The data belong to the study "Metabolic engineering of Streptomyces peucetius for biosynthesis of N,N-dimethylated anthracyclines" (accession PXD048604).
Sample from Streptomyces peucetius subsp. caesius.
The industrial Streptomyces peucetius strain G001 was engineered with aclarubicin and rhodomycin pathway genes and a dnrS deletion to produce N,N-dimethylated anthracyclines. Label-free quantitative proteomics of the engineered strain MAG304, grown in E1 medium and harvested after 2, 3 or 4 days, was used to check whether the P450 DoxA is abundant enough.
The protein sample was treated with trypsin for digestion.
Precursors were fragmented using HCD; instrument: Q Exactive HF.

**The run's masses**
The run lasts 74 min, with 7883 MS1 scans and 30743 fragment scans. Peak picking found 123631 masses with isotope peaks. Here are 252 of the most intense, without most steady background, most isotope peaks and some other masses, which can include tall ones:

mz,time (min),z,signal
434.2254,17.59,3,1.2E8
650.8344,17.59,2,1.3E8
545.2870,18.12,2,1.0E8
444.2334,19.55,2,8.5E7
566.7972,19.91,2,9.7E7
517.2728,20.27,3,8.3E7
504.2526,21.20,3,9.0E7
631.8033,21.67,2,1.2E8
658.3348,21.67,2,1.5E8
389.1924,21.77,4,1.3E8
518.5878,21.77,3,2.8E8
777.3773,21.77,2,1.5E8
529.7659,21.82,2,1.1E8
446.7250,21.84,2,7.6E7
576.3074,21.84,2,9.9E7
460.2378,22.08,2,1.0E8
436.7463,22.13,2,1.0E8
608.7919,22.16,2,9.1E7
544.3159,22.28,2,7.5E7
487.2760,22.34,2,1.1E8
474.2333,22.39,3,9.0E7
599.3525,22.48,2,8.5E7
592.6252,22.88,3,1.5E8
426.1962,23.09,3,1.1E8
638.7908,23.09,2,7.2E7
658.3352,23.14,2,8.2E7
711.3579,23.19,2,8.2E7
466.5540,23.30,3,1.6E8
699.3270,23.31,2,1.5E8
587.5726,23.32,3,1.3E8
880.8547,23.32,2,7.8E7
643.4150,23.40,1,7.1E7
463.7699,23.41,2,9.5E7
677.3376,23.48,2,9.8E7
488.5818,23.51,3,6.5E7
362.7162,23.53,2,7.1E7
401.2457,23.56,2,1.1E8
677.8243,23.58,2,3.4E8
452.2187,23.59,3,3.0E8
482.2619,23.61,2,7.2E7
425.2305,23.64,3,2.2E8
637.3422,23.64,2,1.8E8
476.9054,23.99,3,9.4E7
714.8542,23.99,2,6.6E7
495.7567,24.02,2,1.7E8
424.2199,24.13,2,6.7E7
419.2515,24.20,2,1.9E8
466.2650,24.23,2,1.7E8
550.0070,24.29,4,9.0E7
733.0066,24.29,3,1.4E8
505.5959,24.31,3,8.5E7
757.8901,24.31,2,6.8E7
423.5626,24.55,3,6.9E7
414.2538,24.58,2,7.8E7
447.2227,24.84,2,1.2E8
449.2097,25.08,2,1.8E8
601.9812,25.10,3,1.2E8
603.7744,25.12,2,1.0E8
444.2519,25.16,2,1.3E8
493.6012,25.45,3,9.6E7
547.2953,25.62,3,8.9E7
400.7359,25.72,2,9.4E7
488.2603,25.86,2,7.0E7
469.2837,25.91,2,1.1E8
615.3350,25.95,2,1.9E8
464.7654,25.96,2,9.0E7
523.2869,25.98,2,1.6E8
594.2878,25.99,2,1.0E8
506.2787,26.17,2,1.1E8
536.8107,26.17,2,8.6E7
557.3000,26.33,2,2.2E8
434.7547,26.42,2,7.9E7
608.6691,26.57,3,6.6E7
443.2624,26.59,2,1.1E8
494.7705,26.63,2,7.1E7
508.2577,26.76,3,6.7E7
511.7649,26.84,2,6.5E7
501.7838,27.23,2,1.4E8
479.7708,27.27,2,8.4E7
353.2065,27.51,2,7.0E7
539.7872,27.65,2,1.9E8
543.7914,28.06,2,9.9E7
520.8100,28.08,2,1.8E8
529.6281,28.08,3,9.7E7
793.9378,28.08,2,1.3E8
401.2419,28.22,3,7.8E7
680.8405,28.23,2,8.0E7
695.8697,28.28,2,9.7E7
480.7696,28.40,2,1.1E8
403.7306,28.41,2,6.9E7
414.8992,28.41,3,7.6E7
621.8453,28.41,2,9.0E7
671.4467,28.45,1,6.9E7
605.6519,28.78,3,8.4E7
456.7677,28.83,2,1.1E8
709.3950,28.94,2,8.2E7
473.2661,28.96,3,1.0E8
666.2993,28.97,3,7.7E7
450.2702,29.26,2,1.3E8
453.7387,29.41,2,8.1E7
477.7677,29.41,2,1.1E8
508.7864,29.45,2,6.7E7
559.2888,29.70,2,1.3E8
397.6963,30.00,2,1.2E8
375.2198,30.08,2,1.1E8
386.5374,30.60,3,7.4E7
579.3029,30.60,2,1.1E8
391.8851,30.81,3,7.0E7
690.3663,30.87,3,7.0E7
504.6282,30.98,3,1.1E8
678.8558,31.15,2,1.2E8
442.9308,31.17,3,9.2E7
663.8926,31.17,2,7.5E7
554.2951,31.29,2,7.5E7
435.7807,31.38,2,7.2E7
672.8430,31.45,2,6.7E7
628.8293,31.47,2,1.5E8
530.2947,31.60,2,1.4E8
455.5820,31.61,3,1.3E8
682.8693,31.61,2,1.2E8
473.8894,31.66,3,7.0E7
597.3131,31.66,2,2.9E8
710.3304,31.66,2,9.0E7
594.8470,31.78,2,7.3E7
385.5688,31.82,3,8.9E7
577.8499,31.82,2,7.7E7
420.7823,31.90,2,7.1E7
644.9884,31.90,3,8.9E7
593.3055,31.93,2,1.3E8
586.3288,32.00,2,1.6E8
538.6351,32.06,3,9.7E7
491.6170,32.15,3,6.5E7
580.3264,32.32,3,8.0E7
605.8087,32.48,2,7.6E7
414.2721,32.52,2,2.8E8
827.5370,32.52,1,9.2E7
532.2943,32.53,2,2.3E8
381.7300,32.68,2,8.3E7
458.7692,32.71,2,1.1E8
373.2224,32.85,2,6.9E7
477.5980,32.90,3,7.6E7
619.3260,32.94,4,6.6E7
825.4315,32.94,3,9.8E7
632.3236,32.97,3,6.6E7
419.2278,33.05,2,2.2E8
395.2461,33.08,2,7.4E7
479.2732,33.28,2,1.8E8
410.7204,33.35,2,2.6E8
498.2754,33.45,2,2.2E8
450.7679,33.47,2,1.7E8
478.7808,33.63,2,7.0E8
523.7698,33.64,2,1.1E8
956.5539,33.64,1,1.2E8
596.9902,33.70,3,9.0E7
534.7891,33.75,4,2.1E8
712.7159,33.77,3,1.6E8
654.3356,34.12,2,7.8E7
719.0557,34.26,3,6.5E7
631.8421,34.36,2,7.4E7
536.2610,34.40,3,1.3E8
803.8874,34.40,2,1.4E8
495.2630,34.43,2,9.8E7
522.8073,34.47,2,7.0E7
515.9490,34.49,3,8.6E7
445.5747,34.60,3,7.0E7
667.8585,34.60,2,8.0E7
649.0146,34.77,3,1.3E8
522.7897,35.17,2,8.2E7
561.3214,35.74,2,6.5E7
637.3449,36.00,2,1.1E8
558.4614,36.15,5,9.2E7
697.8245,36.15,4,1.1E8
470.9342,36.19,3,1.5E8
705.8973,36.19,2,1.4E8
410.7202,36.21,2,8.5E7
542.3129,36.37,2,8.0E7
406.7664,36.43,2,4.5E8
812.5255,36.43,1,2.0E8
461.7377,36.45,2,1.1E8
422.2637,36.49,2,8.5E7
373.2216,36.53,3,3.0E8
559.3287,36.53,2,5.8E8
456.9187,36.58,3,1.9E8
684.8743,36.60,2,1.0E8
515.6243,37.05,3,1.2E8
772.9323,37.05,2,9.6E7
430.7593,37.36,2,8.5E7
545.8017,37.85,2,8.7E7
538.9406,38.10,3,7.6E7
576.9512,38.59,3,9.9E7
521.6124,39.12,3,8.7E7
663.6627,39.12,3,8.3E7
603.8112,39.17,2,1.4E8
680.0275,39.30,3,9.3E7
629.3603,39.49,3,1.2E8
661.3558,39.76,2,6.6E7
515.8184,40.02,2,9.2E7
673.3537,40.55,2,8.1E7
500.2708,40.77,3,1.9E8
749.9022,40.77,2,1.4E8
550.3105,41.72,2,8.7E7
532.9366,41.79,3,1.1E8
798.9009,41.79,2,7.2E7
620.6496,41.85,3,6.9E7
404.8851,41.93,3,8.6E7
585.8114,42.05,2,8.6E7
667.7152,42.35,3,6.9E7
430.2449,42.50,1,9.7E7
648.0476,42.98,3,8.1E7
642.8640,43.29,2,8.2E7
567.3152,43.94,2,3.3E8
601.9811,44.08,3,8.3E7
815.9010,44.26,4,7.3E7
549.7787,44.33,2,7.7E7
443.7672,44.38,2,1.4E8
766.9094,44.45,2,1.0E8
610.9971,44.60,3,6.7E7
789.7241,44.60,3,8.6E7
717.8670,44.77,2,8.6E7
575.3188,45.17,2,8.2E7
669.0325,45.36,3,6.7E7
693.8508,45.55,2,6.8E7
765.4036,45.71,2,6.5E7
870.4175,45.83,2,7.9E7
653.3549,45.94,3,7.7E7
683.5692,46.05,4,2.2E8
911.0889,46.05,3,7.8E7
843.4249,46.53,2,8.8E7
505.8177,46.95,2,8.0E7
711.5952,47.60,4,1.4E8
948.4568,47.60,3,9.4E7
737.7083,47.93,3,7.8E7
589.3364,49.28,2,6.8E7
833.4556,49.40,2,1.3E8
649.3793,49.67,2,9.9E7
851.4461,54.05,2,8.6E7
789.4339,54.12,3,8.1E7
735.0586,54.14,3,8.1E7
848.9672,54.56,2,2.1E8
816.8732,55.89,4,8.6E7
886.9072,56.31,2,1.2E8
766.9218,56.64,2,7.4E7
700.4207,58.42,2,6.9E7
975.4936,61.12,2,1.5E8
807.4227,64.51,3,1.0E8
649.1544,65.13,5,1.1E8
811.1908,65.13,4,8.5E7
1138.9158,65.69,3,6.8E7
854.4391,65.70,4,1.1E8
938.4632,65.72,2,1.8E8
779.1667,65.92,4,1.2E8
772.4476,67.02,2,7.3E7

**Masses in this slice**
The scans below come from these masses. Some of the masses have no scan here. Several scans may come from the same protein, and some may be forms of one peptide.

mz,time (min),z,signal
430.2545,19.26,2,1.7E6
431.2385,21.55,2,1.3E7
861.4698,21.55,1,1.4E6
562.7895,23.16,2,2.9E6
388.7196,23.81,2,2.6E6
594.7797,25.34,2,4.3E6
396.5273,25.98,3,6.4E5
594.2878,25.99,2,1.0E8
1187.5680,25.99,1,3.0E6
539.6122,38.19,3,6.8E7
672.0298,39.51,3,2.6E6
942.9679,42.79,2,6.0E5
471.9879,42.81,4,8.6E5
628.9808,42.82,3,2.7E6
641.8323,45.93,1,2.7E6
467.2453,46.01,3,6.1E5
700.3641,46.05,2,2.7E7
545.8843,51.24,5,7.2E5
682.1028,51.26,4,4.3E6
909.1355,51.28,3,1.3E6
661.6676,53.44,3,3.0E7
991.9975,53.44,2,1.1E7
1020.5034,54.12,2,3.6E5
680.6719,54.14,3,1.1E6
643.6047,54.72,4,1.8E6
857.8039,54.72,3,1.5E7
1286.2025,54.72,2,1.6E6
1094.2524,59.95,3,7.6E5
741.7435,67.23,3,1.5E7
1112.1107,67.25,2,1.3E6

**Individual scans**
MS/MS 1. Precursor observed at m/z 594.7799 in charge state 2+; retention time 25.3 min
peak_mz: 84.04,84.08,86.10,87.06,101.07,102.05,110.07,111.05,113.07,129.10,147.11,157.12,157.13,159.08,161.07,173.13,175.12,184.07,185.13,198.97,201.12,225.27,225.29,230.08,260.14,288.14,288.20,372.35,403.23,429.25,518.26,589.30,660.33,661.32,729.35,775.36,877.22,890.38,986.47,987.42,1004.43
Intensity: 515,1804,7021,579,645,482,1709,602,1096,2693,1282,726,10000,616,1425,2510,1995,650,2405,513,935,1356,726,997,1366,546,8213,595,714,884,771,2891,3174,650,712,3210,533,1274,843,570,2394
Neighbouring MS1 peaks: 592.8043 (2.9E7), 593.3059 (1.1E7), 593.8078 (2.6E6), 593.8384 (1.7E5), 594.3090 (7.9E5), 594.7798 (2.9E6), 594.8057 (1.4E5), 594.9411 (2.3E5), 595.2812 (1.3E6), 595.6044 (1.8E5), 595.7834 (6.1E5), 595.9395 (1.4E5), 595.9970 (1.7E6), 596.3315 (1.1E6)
Likeliest peptide: AINDN(deam)AADDIR, 0.99
From: Malate dehydrogenase (mdh, A0ABY6IAB7)
Peak labels:
y1: 175.12
y2: 288.20
y3: 403.23
y4: 518.26
y5: 589.30
y6: 660.33
y7: 775.36
y8: 890.38
y9: 1004.43
b2: 185.13
y9-NH3: 987.42
a2: 157.13
internal ND: 230.08
immonium L/I: 86.10
immonium N: 87.06

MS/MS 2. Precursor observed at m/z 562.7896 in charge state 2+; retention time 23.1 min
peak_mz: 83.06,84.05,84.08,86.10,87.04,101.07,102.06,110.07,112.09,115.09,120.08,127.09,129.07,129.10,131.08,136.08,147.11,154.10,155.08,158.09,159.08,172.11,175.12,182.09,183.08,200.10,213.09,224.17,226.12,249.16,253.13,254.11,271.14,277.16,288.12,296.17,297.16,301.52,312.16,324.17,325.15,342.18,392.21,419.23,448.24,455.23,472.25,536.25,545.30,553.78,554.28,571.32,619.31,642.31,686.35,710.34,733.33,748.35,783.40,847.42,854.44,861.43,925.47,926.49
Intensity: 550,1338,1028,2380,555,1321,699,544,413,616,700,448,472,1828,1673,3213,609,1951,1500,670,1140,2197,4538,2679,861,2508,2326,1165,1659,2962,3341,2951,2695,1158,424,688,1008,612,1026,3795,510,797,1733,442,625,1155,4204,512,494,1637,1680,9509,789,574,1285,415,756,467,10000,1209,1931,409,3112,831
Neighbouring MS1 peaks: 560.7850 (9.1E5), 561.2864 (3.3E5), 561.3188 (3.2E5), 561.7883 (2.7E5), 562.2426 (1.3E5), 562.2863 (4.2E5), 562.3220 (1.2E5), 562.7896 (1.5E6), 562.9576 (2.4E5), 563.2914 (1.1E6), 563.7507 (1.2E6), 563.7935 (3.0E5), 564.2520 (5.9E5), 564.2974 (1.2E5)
Likeliest peptide: QAAAPDVPAER, 0.99
From: Malate dehydrogenase (mdh, A0ABY6IAB7)
Peak labels:
y1: 175.12
y4: 472.25
y5: 571.32
y6: 686.35
y7: 783.40
y7++: 392.21
y8: 854.44
y9: 925.47
b2: 200.10
b3: 271.14
b4: 342.18
y1-NH3: 158.09
y4-NH3: 455.23
y5-H2O++: 277.16
b2-H2O: 182.09
b2-NH3: 183.08
b3-H2O: 253.13
b3-NH3: 254.11
b4-H2O: 324.17
b4-NH3: 325.15
b6-H2O: 536.25
a1: 101.07
a2: 172.11
precursor-H2O++: 553.78
precursor-NH3++: 554.28
internal PD: 213.09
internal PDV: 312.16
immonium E-H2O: 84.05
immonium E: 102.06
immonium R-NH3: 112.09

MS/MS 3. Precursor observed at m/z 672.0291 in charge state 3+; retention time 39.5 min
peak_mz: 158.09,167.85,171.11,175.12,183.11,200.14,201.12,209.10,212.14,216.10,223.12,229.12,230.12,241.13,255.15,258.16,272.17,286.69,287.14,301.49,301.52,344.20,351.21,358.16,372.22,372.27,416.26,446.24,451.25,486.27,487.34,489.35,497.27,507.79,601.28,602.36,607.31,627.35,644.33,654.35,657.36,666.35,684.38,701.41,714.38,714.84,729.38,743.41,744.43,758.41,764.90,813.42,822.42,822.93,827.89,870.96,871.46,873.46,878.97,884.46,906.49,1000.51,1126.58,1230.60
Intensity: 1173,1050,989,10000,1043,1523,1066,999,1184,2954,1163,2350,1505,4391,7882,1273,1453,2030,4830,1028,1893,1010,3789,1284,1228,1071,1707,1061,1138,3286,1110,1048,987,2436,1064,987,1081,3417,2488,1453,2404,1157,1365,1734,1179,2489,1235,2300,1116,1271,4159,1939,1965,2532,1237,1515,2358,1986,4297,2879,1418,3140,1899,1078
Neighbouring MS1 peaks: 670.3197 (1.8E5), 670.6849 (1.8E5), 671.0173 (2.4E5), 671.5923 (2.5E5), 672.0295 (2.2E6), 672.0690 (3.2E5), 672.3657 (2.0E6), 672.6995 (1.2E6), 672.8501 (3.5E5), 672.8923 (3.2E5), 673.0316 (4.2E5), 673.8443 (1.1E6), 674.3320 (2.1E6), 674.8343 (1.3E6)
Likeliest peptide: TRIDASVQELAEERAAVR, 0.99
From: Malate dehydrogenase (mdh, A0ABY6IAB7)
Peak labels:
y1: 175.12
y4: 416.26
y5++: 286.69
y6: 701.41
y6++: 351.21
y8++: 451.25
y9++: 507.79
y13++: 729.38
y14++: 764.90
y15++: 822.42
y16++: 878.97
b2: 258.16
b4: 486.27
b6: 644.33
b7: 743.41
b8: 871.46
b9: 1000.51
b16++: 870.96
y1-NH3: 158.09
y6-NH3: 684.38
y7-NH3: 813.42
y8-NH3: 884.46
y10-NH3: 1126.58
b2-NH3: 241.13
precursor-NH3+++: 666.35
internal AV: 171.11
internal ID-CO: 201.12
internal ID: 229.12
y15++ isotope: 822.93

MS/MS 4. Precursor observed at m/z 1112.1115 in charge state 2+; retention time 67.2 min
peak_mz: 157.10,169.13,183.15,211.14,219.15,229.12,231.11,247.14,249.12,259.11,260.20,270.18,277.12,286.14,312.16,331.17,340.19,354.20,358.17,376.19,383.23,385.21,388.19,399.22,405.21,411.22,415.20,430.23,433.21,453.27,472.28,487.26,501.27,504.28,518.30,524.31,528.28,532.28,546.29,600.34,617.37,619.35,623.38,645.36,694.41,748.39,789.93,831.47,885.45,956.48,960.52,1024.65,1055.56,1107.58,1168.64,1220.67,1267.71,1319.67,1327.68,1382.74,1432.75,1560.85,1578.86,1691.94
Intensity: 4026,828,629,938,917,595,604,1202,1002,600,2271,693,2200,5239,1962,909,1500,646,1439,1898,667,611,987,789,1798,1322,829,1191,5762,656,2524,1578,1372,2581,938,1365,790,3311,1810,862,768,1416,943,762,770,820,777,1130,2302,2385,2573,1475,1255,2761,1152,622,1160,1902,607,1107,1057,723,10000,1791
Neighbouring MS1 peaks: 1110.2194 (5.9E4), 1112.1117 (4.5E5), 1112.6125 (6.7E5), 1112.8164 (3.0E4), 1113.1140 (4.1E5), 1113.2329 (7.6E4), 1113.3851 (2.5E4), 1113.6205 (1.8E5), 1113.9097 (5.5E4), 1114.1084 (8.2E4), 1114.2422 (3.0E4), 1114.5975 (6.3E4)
Likeliest peptide: GVEFVLPVDVLVAHEFPDLK, 0.99
Peak labels:
y2: 260.20
y4: 472.28
y5: 619.35
y6: 748.39
y7: 885.45
y8: 956.48
y12: 1382.74
y14: 1578.86
y14++: 789.93
y15: 1691.94
b2: 157.10
b3: 286.14
b4: 433.21
b5: 532.28
b6: 645.36
y14-H2O: 1560.85
b4-H2O: 415.20
a4: 405.21
a5: 504.28
a6: 617.37
internal LP-CO: 183.15
internal LP: 211.14
internal FV-CO: 219.15
internal VE: 229.12
internal FV: 247.14
internal EF-CO: 249.12
internal EF-H2O: 259.11
internal EF: 277.12
internal PVD: 312.16
internal VEF-H2O: 358.17
internal VEF: 376.19
internal PVDV: 411.22
internal PVDVL: 524.31
internal PVDVLV: 623.38

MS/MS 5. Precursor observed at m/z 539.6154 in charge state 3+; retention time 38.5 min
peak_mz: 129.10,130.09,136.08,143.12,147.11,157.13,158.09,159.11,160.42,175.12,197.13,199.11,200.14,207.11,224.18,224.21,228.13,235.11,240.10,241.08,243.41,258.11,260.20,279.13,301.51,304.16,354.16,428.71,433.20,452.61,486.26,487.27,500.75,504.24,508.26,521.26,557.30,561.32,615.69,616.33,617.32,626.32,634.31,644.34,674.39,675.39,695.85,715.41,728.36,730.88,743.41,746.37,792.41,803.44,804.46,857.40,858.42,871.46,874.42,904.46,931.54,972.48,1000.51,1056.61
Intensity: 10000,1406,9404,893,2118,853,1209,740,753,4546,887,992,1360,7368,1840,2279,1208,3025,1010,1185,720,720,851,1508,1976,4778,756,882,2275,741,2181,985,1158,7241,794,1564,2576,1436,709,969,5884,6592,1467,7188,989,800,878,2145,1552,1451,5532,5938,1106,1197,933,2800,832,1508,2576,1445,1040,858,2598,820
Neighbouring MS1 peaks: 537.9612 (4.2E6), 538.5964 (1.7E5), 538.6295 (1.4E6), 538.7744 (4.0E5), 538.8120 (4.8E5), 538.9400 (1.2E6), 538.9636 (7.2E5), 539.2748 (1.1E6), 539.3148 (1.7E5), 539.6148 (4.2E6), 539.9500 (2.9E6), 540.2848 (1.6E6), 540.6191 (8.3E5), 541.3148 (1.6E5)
Compared with scan 3, the neutral mass is about 397.24 Da lighter. Recurring here: that scan's b4, b6, b7, b8, b9 and y1.
Likeliest peptide: TRIDASVQELAEER, 0.99
From: Malate dehydrogenase (mdh, A0ABY6IAB7)
Peak labels:
y1: 175.12
y2: 304.16
y3: 433.20
y4: 504.24
y5: 617.32
y6: 746.37
y7: 874.42
b4: 486.26
b5: 557.30
b6: 644.34
b7: 743.41
b8: 871.46
b9: 1000.51
y1-NH3: 158.09
y6-H2O: 728.36
y7-NH3: 857.40
y7-H2O++: 428.71
b6-H2O: 626.32
a7: 715.41
internal VQ-CO: 200.14
internal VQ: 228.13

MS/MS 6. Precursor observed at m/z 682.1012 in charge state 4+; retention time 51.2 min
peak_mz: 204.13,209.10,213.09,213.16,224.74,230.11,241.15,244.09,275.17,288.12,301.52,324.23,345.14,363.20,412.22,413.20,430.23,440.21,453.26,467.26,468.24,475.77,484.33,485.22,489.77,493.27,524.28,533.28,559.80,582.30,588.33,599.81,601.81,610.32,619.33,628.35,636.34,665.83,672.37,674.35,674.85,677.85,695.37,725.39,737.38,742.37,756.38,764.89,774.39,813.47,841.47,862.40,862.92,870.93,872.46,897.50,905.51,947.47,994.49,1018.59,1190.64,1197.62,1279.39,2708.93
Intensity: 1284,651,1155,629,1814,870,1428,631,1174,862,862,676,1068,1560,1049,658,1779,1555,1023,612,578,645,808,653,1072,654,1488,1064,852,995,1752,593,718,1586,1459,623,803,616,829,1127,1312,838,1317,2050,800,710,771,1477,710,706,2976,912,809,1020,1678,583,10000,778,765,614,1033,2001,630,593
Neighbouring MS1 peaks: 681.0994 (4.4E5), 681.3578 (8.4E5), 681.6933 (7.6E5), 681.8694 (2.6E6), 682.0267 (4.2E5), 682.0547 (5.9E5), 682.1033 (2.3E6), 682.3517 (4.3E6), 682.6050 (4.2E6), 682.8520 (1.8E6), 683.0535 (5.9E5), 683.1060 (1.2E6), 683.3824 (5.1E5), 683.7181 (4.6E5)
Likeliest peptide: RLTIWGNHSATQYPDIFHAEIAGK, 0.99
From: Malate dehydrogenase (mdh, A0ABY6IAB7)
Peak labels:
y2: 204.13
y3: 275.17
y6: 588.33
y7: 725.39
y7++: 363.20
y8: 872.46
y9++: 493.27
y11: 1197.62
b4: 484.33
b7: 841.47
b8++: 489.77
b9++: 533.28
b11++: 619.33
b13++: 764.89
b15++: 870.93
b9-H2O++: 524.28
b10-H2O++: 559.80
b11-H2O++: 610.32
b12-H2O++: 674.35
b12-NH3++: 674.85
b15-NH3++: 862.40
a7: 813.47
precursor-NH3++++: 677.85
internal HA: 209.10
internal PD: 213.09
internal TQ: 230.11
internal FHAE: 485.22
Apparently also in the isolation window: TADGLPILNAYSK, charge 2, m/z 681.87; its peaks: b3 288.12, b4 345.14, y4 468.24, y6 695.37, y8 905.51, y9 1018.59, y11 1190.64

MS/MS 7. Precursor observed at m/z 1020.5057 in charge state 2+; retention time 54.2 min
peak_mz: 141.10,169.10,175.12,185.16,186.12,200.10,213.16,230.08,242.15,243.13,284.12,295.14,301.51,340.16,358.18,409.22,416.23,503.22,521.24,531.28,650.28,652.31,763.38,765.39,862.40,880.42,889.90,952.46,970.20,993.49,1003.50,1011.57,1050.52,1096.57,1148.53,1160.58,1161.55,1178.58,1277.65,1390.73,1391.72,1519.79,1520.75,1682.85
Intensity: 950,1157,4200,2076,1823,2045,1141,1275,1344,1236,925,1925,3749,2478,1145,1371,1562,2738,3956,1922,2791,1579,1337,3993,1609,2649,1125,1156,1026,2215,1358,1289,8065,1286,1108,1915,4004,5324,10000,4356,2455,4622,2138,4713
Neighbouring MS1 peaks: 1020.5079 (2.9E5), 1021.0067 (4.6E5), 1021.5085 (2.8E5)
Likeliest peptide: (cam)-DGKYEIVQGLDINEFSR, 0.70
From: Malate dehydrogenase (mdh, A0ABY6IAB7), if the peptide is right
Peak labels:
y1: 175.12
y3: 409.22
y5: 652.31
y6: 765.39
y7: 880.42
y8: 993.49
y9: 1050.52
y10: 1178.58
y11: 1277.65
y12: 1390.73
y13: 1519.79
y14: 1682.85
b2: 230.08
b3: 358.18
b4: 521.24
b5: 650.28
b6: 763.38
y7-H2O: 862.40
y10-NH3: 1161.55
b3-H2O: 340.16
b4-H2O: 503.22
internal IV-CO: 185.16
internal GK: 186.12
internal IV: 213.16
internal EI: 243.13

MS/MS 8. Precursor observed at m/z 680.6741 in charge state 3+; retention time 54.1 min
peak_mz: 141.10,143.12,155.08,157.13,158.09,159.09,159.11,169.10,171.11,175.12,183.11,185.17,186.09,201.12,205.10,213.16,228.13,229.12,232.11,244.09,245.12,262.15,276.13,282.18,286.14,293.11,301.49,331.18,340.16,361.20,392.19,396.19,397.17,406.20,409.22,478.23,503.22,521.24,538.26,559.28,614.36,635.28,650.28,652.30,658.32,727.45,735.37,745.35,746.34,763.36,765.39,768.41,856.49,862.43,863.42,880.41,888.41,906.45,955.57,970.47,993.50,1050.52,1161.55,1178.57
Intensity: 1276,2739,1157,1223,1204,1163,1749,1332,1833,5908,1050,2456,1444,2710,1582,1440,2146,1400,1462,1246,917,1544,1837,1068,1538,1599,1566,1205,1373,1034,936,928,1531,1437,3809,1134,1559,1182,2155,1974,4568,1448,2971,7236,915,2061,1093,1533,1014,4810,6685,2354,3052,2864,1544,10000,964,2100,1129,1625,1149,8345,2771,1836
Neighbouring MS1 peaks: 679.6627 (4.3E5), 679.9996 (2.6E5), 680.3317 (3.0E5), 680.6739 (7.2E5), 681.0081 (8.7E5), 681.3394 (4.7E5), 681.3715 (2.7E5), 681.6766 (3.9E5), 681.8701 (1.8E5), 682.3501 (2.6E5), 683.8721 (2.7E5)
Likeliest peptide: (cam)-DGKYEIVQGLDINEFSR, 0.65 / DGK(cam)YEIVQGLDINEFSR, 0.05
From: Malate dehydrogenase (mdh, A0ABY6IAB7), if the peptide is right
Peak labels (first sequence):
y1: 175.12
y2: 262.15
y3: 409.22
y4: 538.26
y5: 652.30
y6: 765.39
y7: 880.41
y8: 993.50
y9: 1050.52
y10: 1178.57
b4: 521.24
b5: 650.28
b6: 763.36
b7: 862.43
y1-NH3: 158.09
y2-NH3: 245.12
y3-NH3: 392.19
y5-NH3: 635.28
y10-NH3: 1161.55
b3-H2O: 340.16
b4-H2O: 503.22
b6-H2O: 745.35
b6-NH3: 746.34
a6: 735.37
internal GL-CO: 143.12
internal GL: 171.11
internal IV-CO: 185.17
internal QG: 186.09
internal LD-CO: 201.12
internal IV: 213.16
internal VQ: 228.13
internal LD: 229.12
internal NE: 244.09
internal GLD: 286.14
internal YE: 293.11
internal YEI: 406.20

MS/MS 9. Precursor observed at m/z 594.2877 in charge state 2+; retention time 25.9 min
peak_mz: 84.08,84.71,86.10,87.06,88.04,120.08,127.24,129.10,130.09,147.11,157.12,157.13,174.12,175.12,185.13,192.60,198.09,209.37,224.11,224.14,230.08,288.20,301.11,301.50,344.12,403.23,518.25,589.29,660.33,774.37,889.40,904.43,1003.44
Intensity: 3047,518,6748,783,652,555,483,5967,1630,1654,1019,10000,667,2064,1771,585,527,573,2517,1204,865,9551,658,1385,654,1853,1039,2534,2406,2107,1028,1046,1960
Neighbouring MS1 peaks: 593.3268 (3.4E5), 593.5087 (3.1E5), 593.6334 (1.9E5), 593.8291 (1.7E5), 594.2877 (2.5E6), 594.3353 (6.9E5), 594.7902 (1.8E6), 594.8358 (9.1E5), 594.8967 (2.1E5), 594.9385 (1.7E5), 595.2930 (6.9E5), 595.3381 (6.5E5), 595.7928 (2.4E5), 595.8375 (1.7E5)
Relative to scan 1, the neutral mass is about 0.98 Da lighter. The peaks in common include that scan's b2, y1, y2, y3, y4, y5 and y6. Moved by the same mass: scan 1's y7 to 774.37, y8 to 889.40, y9 to 1003.44.
Likeliest peptide: AINDNAADDIR, 0.99
From: Malate dehydrogenase (mdh, A0ABY6IAB7)
Peak labels:
y1: 175.12
y2: 288.20
y3: 403.23
y4: 518.25
y5: 589.29
y6: 660.33
y7: 774.37
y8: 889.40
y9: 1003.44
b2: 185.13
a2: 157.13
internal ND: 230.08
internal DNA: 301.11
internal NDN: 344.12
immonium L/I: 86.10
immonium N: 87.06
immonium D: 88.04

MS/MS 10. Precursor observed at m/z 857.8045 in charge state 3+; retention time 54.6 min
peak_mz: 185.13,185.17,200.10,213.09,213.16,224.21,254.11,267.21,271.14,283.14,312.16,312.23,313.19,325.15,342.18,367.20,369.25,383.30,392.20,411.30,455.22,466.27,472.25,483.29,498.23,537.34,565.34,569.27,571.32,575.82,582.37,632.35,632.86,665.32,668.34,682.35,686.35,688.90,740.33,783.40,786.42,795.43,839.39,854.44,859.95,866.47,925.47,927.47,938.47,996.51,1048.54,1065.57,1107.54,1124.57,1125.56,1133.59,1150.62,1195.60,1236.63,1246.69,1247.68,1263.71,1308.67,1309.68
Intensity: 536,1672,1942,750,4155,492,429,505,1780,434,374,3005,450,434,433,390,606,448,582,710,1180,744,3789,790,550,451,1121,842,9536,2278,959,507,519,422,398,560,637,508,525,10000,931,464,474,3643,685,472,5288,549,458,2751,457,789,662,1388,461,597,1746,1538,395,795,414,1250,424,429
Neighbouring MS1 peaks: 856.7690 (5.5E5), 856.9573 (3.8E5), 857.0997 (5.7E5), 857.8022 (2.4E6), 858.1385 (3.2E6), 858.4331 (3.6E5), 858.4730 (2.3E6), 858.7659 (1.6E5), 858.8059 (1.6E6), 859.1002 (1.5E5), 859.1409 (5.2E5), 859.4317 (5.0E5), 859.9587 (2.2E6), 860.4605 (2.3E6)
Relative to scan 2, the neutral mass is about 1446.83 Da heavier. The peaks in common include that scan's y4, y5, y6, y7, y7++, y8 and y9.
Likeliest peptide: VLVVGNPANTNALIAQAAAPDVPAER, 0.99
From: Malate dehydrogenase (mdh, A0ABY6IAB7)
Peak labels:
y4: 472.25
y5: 571.32
y6: 686.35
y7: 783.40
y7++: 392.20
y8: 854.44
y9: 925.47
y10: 996.51
y11: 1124.57
y12: 1195.60
b2: 213.16
b3: 312.23
b4: 411.30
b6: 582.37
b12: 1150.62
b13: 1263.71
y4-NH3: 455.22
y11-NH3: 1107.54
b6-NH3: 565.34
b12-NH3: 1133.59
a2: 185.17
a4: 383.30
internal AL: 185.13
internal AQ: 200.10
internal PD: 213.09
internal VGN: 271.14
internal NPA: 283.14
internal PDV: 312.16
internal IAQ: 313.19
internal AQAA: 342.18
internal LVVG: 369.25
internal PANTN: 498.23
internal PANTNA: 569.27

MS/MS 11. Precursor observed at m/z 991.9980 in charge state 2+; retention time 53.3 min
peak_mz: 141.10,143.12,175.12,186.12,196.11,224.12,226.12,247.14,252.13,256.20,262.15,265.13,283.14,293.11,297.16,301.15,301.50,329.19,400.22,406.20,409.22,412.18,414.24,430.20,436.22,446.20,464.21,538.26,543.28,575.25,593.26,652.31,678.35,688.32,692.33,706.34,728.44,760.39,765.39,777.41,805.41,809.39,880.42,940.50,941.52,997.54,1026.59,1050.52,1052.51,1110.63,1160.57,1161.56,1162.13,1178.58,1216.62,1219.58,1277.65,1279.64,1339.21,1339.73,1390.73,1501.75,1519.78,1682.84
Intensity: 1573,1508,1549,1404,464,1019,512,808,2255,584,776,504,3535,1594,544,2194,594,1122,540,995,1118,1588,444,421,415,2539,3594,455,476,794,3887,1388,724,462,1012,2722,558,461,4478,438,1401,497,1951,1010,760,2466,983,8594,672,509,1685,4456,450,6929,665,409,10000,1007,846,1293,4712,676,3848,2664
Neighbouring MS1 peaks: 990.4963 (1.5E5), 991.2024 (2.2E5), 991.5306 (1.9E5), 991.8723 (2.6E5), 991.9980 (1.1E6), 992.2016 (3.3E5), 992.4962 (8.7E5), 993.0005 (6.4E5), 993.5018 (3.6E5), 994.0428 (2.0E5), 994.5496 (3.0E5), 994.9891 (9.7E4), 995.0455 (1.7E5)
Likeliest peptide: DGKYEIVQGLDINEFSR, 0.99
From: Malate dehydrogenase (mdh, A0ABY6IAB7)
Peak labels:
y1: 175.12
y2: 262.15
y3: 409.22
y4: 538.26
y5: 652.31
y6: 765.39
y7: 880.42
y9: 1050.52
y10: 1178.58
y11: 1277.65
y12: 1390.73
y13: 1519.78
y13++: 760.39
y14: 1682.84
b3: 301.15
b4: 464.21
b5: 593.26
b6: 706.34
b7: 805.41
y10-H2O: 1160.57
y10-NH3: 1161.56
b3-H2O: 283.14
b4-H2O: 446.20
b5-H2O: 575.25
a4: 436.22
a6: 678.35
internal GK: 186.12
internal YE: 293.11
internal YEI: 406.20

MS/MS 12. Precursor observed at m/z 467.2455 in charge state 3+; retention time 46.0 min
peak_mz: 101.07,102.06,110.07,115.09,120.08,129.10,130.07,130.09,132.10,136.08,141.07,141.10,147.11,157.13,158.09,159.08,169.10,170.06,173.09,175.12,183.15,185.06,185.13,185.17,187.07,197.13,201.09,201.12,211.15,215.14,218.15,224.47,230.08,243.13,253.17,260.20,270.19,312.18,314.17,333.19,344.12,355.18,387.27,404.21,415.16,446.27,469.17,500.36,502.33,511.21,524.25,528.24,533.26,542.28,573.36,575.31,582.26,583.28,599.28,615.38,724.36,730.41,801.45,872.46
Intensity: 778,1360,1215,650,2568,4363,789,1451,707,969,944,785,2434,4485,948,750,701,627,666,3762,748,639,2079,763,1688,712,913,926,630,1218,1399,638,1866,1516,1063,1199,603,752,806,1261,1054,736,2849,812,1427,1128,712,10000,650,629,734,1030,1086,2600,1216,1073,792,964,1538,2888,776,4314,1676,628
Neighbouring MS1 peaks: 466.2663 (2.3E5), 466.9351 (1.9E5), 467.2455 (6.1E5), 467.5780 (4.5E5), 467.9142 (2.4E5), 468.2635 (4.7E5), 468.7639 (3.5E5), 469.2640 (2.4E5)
Relative to scan 9, this peptide measures about 212.15 Da heavier. Shared peaks include scan 9's b2. Shifted by that mass: that scan's y1 to 387.27 (y3 here), y2 to 500.36 (y4 here), y3 to 615.38 (y5 here), y4 to 730.41 (y6 here), y5 to 801.45 (y7 here).
Likeliest peptide: AINDNAADDIRVL, 0.99
From: Malate dehydrogenase (mdh, A0ABY6IAB7)
Peak labels:
y1: 132.10
y3: 387.27
y4: 500.36
y5: 615.38
y6: 730.41
y7: 801.45
b2: 185.13
b5: 528.24
b6: 599.28
y10-H2O++: 542.28
b5-NH3: 511.21
b6-NH3: 582.26
a2: 157.13
internal NDN: 344.12
internal NDNA: 415.16

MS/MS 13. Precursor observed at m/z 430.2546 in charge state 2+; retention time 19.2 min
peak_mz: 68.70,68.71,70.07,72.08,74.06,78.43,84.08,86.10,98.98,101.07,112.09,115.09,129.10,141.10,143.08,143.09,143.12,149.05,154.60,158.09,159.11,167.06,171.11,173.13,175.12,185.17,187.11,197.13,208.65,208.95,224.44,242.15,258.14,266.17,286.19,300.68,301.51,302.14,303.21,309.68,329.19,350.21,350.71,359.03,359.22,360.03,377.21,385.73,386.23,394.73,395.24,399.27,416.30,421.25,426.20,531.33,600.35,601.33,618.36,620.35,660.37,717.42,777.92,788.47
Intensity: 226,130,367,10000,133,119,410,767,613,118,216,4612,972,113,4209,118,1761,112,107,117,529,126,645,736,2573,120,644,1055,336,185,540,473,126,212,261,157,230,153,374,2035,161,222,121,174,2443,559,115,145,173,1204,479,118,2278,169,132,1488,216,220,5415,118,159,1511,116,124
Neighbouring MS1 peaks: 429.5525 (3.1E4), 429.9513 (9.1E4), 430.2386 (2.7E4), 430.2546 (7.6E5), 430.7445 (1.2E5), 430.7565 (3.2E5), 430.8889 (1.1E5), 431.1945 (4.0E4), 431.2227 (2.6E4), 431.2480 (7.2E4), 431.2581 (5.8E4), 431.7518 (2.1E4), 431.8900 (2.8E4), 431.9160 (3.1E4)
Likeliest peptide: AAVSDIKR, 0.99
From: Malate dehydrogenase (mdh, A0ABY6IAB7)
Peak labels:
y1: 175.12
y2: 303.21
y3: 416.30
y4: 531.33
y4++: 266.17
y5: 618.36
y5++: 309.68
y6: 717.42
y6++: 359.22
y7: 788.47
y7++: 394.73
b2: 143.08
b3: 242.15
b4: 329.19
y1-NH3: 158.09
y2-NH3: 286.19
y3-NH3: 399.27
y5-H2O: 600.35
y5-NH3: 601.33
y5-H2O++: 300.68
y6-H2O++: 350.21
y7-H2O++: 385.73
b5-H2O: 426.20
a2: 115.09
precursor-H2O++: 421.25
internal AV-CO: 143.12
internal VS-CO: 159.11
internal AV: 171.11
internal VS: 187.11
internal AVS: 258.14
internal VSD: 302.14
immonium V: 72.08
immonium K-NH3: 84.08
immonium L/I: 86.10
immonium R-NH3: 112.09

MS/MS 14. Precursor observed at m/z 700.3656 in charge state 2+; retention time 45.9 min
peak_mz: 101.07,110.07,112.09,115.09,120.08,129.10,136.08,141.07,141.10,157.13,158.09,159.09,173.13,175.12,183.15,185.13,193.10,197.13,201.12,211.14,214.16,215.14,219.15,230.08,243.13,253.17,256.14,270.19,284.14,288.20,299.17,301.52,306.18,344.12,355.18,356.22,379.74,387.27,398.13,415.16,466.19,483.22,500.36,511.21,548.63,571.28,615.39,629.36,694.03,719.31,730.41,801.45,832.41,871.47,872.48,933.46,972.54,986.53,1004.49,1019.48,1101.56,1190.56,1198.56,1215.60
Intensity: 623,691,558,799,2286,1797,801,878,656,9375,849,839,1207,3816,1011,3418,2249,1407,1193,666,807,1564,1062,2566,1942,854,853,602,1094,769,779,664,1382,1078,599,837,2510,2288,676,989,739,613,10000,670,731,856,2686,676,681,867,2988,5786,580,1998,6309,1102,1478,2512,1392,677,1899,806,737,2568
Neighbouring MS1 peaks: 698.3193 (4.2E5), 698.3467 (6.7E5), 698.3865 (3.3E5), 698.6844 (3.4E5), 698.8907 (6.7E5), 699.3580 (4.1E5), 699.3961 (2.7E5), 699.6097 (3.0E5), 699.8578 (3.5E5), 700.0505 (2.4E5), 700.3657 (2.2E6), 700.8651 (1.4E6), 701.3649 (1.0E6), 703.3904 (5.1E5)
The same neutral mass as scan 12, at another charge and at about the same time. The peaks in common include that scan's b2, y3, y4, y5, y6 and y7.
Likeliest peptide: AINDNAADDIRVL, 0.99
From: Malate dehydrogenase (mdh, A0ABY6IAB7)
Peak labels:
y3: 387.27
y4: 500.36
y5: 615.39
y6: 730.41
y7: 801.45
y8: 872.48
y9: 986.53
y10: 1101.56
y11: 1215.60
b2: 185.13
b3: 299.17
y11-NH3: 1198.56
b5-NH3: 511.21
a2: 157.13
internal ND: 230.08
internal IR: 270.19
internal NDN: 344.12
internal NDNA: 415.16
immonium R-NH3: 112.09

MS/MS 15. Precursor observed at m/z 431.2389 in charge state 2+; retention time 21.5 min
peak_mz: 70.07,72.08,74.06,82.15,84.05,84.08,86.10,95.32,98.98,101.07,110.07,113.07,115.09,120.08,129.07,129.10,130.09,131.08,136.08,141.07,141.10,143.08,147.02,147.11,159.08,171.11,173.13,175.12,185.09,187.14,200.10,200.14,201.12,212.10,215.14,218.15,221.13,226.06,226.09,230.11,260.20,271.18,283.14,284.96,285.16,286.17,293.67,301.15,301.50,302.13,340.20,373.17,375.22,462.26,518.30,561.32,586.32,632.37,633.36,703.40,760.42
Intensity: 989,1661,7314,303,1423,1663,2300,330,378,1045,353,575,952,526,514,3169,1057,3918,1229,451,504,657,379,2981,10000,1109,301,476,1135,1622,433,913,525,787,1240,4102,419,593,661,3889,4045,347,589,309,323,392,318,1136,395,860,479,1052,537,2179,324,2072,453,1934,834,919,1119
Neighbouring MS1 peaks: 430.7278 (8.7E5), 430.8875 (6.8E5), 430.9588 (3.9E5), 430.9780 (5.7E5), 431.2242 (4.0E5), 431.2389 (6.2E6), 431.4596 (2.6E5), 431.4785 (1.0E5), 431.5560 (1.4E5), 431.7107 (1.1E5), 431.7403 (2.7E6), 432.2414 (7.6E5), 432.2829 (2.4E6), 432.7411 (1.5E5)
Likeliest peptide: TGAAVSDIK, 0.99
From: Malate dehydrogenase (mdh, A0ABY6IAB7)
Peak labels:
y1: 147.11
y2: 260.20
y3: 375.22
y4: 462.26
y5: 561.32
y6: 632.37
y7: 703.40
y8: 760.42
b2: 159.08
b3: 230.11
b4: 301.15
y1-H2O: 129.10
y1-NH3: 130.09
b2-H2O: 141.07
b3-H2O: 212.10
b4-H2O: 283.14
a1: 74.06
a2: 131.08
internal GA-CO: 101.07
internal AA-CO: 115.09
internal GA: 129.07
internal AA: 143.08
internal AV: 171.11
internal GAA: 200.10
internal VSD: 302.13
internal AVSD: 373.17
immonium V: 72.08
immonium K-NH3: 84.08
immonium L/I: 86.10

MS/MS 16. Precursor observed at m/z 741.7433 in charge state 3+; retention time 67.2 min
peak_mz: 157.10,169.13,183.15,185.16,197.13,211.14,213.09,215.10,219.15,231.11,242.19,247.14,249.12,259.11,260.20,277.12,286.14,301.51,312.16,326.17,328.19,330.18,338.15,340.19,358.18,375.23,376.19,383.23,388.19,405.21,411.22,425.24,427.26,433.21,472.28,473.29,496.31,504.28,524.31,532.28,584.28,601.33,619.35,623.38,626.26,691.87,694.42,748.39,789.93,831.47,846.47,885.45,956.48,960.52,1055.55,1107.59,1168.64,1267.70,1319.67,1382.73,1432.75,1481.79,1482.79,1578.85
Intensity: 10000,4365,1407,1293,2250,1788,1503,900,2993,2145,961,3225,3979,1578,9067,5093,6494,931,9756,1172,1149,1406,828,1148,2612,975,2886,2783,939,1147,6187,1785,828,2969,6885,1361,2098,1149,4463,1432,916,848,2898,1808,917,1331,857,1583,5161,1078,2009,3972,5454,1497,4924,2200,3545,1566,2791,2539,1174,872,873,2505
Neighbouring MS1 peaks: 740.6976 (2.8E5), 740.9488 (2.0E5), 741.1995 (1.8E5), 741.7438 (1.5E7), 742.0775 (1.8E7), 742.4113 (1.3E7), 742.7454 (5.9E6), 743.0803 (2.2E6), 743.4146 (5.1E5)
Same neutral mass as scan 4, in a different charge state and at about the same time. Recurring here: scan 4's y4, y5, y6, y7, y8, y12, y14 and y14++.
Likeliest peptide: GVEFVLPVDVLVAHEFPDLK, 0.99
Peak labels:
y2: 260.20
y3: 375.23
y4: 472.28
y5: 619.35
y6: 748.39
y7: 885.45
y8: 956.48
y9: 1055.55
y10: 1168.64
y11: 1267.70
y12: 1382.73
y12++: 691.87
y13: 1481.79
y14: 1578.85
y14++: 789.93
y15++: 846.47
b2: 157.10
b3: 286.14
b4: 433.21
b5: 532.28
y2-H2O: 242.19
y5-H2O: 601.33
a4: 405.21
a5: 504.28
internal PV-CO: 169.13
internal LP-CO: 183.15
internal PV: 197.13
internal LP: 211.14
internal PD: 213.09
internal VD: 215.10
internal FV-CO: 219.15
internal FV: 247.14
internal EF-CO: 249.12
internal EF-H2O: 259.11
internal EF: 277.12
internal PVD: 312.16
internal PDL: 326.17
internal DVL: 328.19
internal AHE: 338.15
internal VEF-H2O: 358.18
internal VEF: 376.19
internal PVDV: 411.22
internal LPVD: 425.24
internal VDVL: 427.26
internal PVDVL: 524.31
internal PVDVLV: 623.38
y13 isotope: 1482.79

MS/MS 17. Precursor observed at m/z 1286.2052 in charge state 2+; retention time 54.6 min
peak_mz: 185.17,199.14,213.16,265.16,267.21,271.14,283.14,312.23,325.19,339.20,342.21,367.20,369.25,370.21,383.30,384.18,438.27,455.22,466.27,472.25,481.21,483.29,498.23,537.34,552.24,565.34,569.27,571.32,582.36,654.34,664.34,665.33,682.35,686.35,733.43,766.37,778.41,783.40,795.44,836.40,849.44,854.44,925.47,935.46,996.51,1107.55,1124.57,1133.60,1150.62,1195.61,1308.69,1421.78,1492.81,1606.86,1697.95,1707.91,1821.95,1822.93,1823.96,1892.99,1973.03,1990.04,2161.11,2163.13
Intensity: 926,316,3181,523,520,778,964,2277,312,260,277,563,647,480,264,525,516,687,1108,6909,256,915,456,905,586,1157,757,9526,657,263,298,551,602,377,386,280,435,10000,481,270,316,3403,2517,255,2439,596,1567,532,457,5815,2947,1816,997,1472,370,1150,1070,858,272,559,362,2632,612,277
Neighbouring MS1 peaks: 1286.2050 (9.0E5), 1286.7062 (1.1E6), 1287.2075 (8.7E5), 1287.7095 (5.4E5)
The same neutral mass as scan 10, at another charge and at about the same time. The peaks in common include that scan's y5, y6, y7, y8, y9, y10, y11 and y12.
Likeliest peptide: VLVVGNPANTNALIAQAAAPDVPAER, 0.99
From: Malate dehydrogenase (mdh, A0ABY6IAB7)
Peak labels:
y4: 472.25
y5: 571.32
y6: 686.35
y7: 783.40
y8: 854.44
y9: 925.47
y10: 996.51
y11: 1124.57
y12: 1195.61
y13: 1308.69
y14: 1421.78
y15: 1492.81
y16: 1606.86
y17: 1707.91
y18: 1821.95
y19: 1892.99
y20: 1990.04
y22: 2161.11
b2: 213.16
b3: 312.23
b6: 582.36
b12: 1150.62
y4-NH3: 455.22
y7-NH3: 766.37
y11-NH3: 1107.55
b6-NH3: 565.34
b8-NH3: 733.43
b12-NH3: 1133.60
a2: 185.17
internal VV: 199.14
internal VGN: 271.14
internal NPA: 283.14
internal LVVG: 369.25
internal VVGN: 370.21
internal PANTN: 498.23
internal PANTNA: 569.27

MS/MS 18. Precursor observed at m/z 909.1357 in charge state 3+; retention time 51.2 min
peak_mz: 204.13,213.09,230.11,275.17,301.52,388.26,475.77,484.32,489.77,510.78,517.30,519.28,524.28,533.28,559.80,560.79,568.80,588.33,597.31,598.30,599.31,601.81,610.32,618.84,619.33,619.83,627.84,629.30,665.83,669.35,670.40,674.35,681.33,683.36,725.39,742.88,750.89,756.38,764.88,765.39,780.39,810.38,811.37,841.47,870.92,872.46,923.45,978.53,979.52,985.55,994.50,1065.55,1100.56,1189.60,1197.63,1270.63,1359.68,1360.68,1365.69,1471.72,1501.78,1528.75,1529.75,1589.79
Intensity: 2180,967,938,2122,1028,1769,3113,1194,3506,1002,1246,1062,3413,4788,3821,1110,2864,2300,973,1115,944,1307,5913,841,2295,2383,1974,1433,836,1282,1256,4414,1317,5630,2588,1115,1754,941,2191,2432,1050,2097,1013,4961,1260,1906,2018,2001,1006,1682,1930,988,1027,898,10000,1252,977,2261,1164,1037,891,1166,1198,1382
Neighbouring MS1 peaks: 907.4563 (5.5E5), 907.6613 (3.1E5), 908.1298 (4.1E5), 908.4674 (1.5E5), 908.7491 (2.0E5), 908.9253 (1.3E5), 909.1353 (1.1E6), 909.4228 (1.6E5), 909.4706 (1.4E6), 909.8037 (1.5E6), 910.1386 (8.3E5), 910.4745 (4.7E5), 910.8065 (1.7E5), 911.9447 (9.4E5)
Same neutral mass as scan 6, in a different charge state and at about the same time. The peaks in common include scan 6's b13++, b15++, y2, y3, y6, y7, y8 and y11.
Likeliest peptide: RLTIWGNHSATQYPDIFHAEIAGK, 0.99
From: Malate dehydrogenase (mdh, A0ABY6IAB7)
Peak labels:
y2: 204.13
y3: 275.17
y4: 388.26
y5: 517.30
y6: 588.33
y7: 725.39
y8: 872.46
y9: 985.55
y10: 1100.56
y11: 1197.63
y11++: 599.31
y12: 1360.68
y14: 1589.79
b4: 484.32
b5: 670.40
b7: 841.47
b8: 978.53
b8++: 489.77
b9: 1065.55
b9++: 533.28
b10++: 568.80
b11++: 619.33
b12: 1365.69
b12++: 683.36
b13: 1528.75
b13++: 764.88
b15++: 870.92
y13-NH3: 1471.72
b9-H2O++: 524.28
b10-H2O++: 559.80
b11-H2O++: 610.32
b12-H2O++: 674.35
b13-NH3++: 756.38
internal PD: 213.09
internal TQ: 230.11
internal PDIFHA: 681.33
b11++ isotope: 619.83
b13++ isotope: 765.39
b13 isotope: 1529.75

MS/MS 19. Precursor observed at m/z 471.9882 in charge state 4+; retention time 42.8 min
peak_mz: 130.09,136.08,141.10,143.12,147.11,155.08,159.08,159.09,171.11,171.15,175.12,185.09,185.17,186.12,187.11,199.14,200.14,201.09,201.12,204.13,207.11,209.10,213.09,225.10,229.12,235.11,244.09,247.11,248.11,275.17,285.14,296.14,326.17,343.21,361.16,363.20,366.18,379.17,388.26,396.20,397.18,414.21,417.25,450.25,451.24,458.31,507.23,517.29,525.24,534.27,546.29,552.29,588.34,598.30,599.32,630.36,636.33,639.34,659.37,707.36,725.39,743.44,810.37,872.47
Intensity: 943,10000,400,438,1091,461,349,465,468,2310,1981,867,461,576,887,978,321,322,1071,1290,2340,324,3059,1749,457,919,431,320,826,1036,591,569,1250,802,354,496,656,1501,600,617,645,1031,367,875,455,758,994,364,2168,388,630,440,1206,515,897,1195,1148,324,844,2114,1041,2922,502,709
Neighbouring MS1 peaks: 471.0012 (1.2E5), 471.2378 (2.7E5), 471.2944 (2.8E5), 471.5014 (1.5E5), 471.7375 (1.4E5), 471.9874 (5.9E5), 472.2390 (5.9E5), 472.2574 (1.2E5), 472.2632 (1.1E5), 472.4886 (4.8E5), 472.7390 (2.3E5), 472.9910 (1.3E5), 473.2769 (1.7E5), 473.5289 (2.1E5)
Against scan 6, the neutral mass is about 840.45 Da lighter. The peaks in common include scan 6's y2, y3, y6, y7, y7++ and y8.
Likeliest peptide: HSATQYPDIFHAEIAGK, 0.99
From: Malate dehydrogenase (mdh, A0ABY6IAB7)
Peak labels:
y1: 147.11
y2: 204.13
y3: 275.17
y4: 388.26
y5: 517.29
y6: 588.34
y7: 725.39
y7++: 363.20
y8: 872.47
y11++: 599.32
b2: 225.10
b3: 296.14
b4: 397.18
b5: 525.24
y1-NH3: 130.09
y2-H2O: 186.12
y2-NH3: 187.11
b4-H2O: 379.17
internal SA: 159.08
internal PD-CO: 185.09
internal AE: 201.09
internal DI-CO: 201.12
internal HA: 209.10
internal PD: 213.09
internal DI: 229.12
internal FH: 285.14
internal PDI: 326.17
immonium Y: 136.08

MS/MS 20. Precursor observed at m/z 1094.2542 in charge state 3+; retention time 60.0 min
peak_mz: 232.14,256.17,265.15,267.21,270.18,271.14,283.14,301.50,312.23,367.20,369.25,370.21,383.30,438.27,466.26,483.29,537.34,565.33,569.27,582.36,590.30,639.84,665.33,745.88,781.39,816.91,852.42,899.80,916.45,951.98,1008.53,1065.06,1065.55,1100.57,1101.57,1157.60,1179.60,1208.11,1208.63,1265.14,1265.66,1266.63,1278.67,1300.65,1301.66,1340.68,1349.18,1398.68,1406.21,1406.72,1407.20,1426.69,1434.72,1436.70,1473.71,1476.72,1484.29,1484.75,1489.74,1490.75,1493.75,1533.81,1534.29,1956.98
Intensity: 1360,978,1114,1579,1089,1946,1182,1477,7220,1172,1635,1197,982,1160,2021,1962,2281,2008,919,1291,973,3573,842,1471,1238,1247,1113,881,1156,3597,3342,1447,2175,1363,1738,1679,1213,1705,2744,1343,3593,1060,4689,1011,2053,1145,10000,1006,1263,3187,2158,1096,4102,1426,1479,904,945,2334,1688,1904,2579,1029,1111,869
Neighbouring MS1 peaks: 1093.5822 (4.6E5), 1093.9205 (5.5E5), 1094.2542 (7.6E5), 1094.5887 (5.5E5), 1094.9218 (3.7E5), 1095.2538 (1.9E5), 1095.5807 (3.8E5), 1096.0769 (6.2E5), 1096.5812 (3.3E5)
Likeliest peptide: VLVVGNPANTNALIAQAAAPDVPAERFTAMTR via the M+2 peak, 0.99
From: Malate dehydrogenase (mdh, A0ABY6IAB7)
Peak labels:
y10: 1179.60
y10++: 590.30
y11: 1278.67
y11++: 639.84
y13: 1490.75
y13++: 745.88
y14++: 781.39
y15++: 816.91
y16++: 852.42
y17++: 916.45
y18++: 951.98
y19++: 1008.53
y20++: 1065.06
y21++: 1100.57
y22++: 1157.60
y23++: 1208.11
y24++: 1265.14
y25++: 1300.65
y26++: 1349.18
y27++: 1406.21
y28++: 1434.72
y30++: 1533.81
b3: 312.23
b6: 582.36
y13-NH3: 1473.71
y26-NH3++: 1340.68
b6-NH3: 565.33
b30-NH3++: 1493.75
internal VVG: 256.17
internal VGN: 271.14
internal NPA: 283.14
internal LVVG: 369.25
internal VVGN: 370.21
internal PANTNA: 569.27
y20++ isotope: 1065.55

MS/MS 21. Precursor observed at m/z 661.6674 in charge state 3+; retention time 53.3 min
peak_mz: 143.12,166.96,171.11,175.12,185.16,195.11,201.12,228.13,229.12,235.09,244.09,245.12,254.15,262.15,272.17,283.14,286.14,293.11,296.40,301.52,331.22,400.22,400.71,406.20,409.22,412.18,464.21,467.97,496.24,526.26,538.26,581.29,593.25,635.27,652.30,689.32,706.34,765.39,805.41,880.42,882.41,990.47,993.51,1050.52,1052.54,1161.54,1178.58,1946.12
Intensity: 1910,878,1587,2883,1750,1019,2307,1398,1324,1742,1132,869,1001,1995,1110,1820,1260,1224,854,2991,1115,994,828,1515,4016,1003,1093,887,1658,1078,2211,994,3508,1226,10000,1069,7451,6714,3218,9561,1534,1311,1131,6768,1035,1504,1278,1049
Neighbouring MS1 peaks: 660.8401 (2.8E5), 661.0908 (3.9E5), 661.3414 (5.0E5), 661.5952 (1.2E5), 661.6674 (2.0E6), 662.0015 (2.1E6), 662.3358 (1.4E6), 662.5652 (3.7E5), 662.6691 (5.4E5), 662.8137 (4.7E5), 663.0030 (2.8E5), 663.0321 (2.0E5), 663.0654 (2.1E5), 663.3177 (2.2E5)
The same neutral mass as scan 11, in a different charge state and at about the same time. The peaks in common include that scan's y2, y3, y4, y5, y6, y7, y9 and y10.
Likeliest peptide: DGKYEIVQGLDINEFSR, 0.99
From: Malate dehydrogenase (mdh, A0ABY6IAB7)
Peak labels:
y1: 175.12
y2: 262.15
y3: 409.22
y4: 538.26
y5: 652.30
y6: 765.39
y7: 880.42
y8: 993.51
y9: 1050.52
y10: 1178.58
b4: 464.21
b5: 593.25
b6: 706.34
b7: 805.41
b9: 990.47
y2-NH3: 245.12
y5-NH3: 635.27
y10-NH3: 1161.54
y10-NH3++: 581.29
b3-H2O: 283.14
b6-NH3: 689.32
internal GL-CO: 143.12
internal GL: 171.11
internal LD-CO: 201.12
internal VQ: 228.13
internal LD: 229.12
internal NE: 244.09
internal GLD: 286.14
internal YE: 293.11
internal YEI: 406.20

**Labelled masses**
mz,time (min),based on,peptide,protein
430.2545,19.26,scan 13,AAVSDIKR,mdh
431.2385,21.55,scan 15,TGAAVSDIK,mdh
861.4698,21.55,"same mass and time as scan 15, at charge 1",TGAAVSDIK,mdh
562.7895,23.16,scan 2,QAAAPDVPAER,mdh
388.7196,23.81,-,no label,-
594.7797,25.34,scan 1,AINDN(deam)AADDIR,mdh
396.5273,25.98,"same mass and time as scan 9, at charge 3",AINDNAADDIR,mdh
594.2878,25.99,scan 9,AINDNAADDIR,mdh
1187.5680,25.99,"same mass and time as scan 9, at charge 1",AINDNAADDIR,mdh
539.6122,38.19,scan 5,TRIDASVQELAEER,mdh
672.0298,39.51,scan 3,TRIDASVQELAEERAAVR,mdh
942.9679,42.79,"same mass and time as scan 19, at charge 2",HSATQYPDIFHAEIAGK,mdh
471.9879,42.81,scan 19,HSATQYPDIFHAEIAGK,mdh
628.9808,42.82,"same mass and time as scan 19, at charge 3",HSATQYPDIFHAEIAGK,mdh
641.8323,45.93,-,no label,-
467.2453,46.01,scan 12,AINDNAADDIRVL,mdh
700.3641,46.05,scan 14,AINDNAADDIRVL,mdh
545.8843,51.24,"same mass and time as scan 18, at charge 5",RLTIWGNHSATQYPDIFHAEIAGK,mdh
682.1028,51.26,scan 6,RLTIWGNHSATQYPDIFHAEIAGK,mdh
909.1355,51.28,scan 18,RLTIWGNHSATQYPDIFHAEIAGK,mdh
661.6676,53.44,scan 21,DGKYEIVQGLDINEFSR,mdh
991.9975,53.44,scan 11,DGKYEIVQGLDINEFSR,mdh
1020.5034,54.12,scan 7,(cam)-DGKYEIVQGLDINEFSR (uncertain),"mdh, if the peptide is right"
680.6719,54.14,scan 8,(cam)-DGKYEIVQGLDINEFSR (uncertain),"mdh, if the peptide is right"
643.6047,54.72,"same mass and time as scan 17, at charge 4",VLVVGNPANTNALIAQAAAPDVPAER,mdh
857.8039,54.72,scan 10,VLVVGNPANTNALIAQAAAPDVPAER,mdh
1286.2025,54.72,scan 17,VLVVGNPANTNALIAQAAAPDVPAER,mdh
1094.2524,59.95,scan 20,VLVVGNPANTNALIAQAAAPDVPAERFTAMTR via the M+2 peak,mdh
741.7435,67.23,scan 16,GVEFVLPVDVLVAHEFPDLK,-
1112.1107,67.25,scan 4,GVEFVLPVDVLVAHEFPDLK,-

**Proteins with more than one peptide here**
- Scans 1, 2, 3, 5, 6, 9, 10, 11, 12, 13, 14, 15, 17, 18, 19, 20 and 21: 12 peptides of Malate dehydrogenase (mdh, A0ABY6IAB7). These scans cover residues 116-158, 172-204 and 290-324 of its 329 residues. Scans 7 and 8 may belong here too.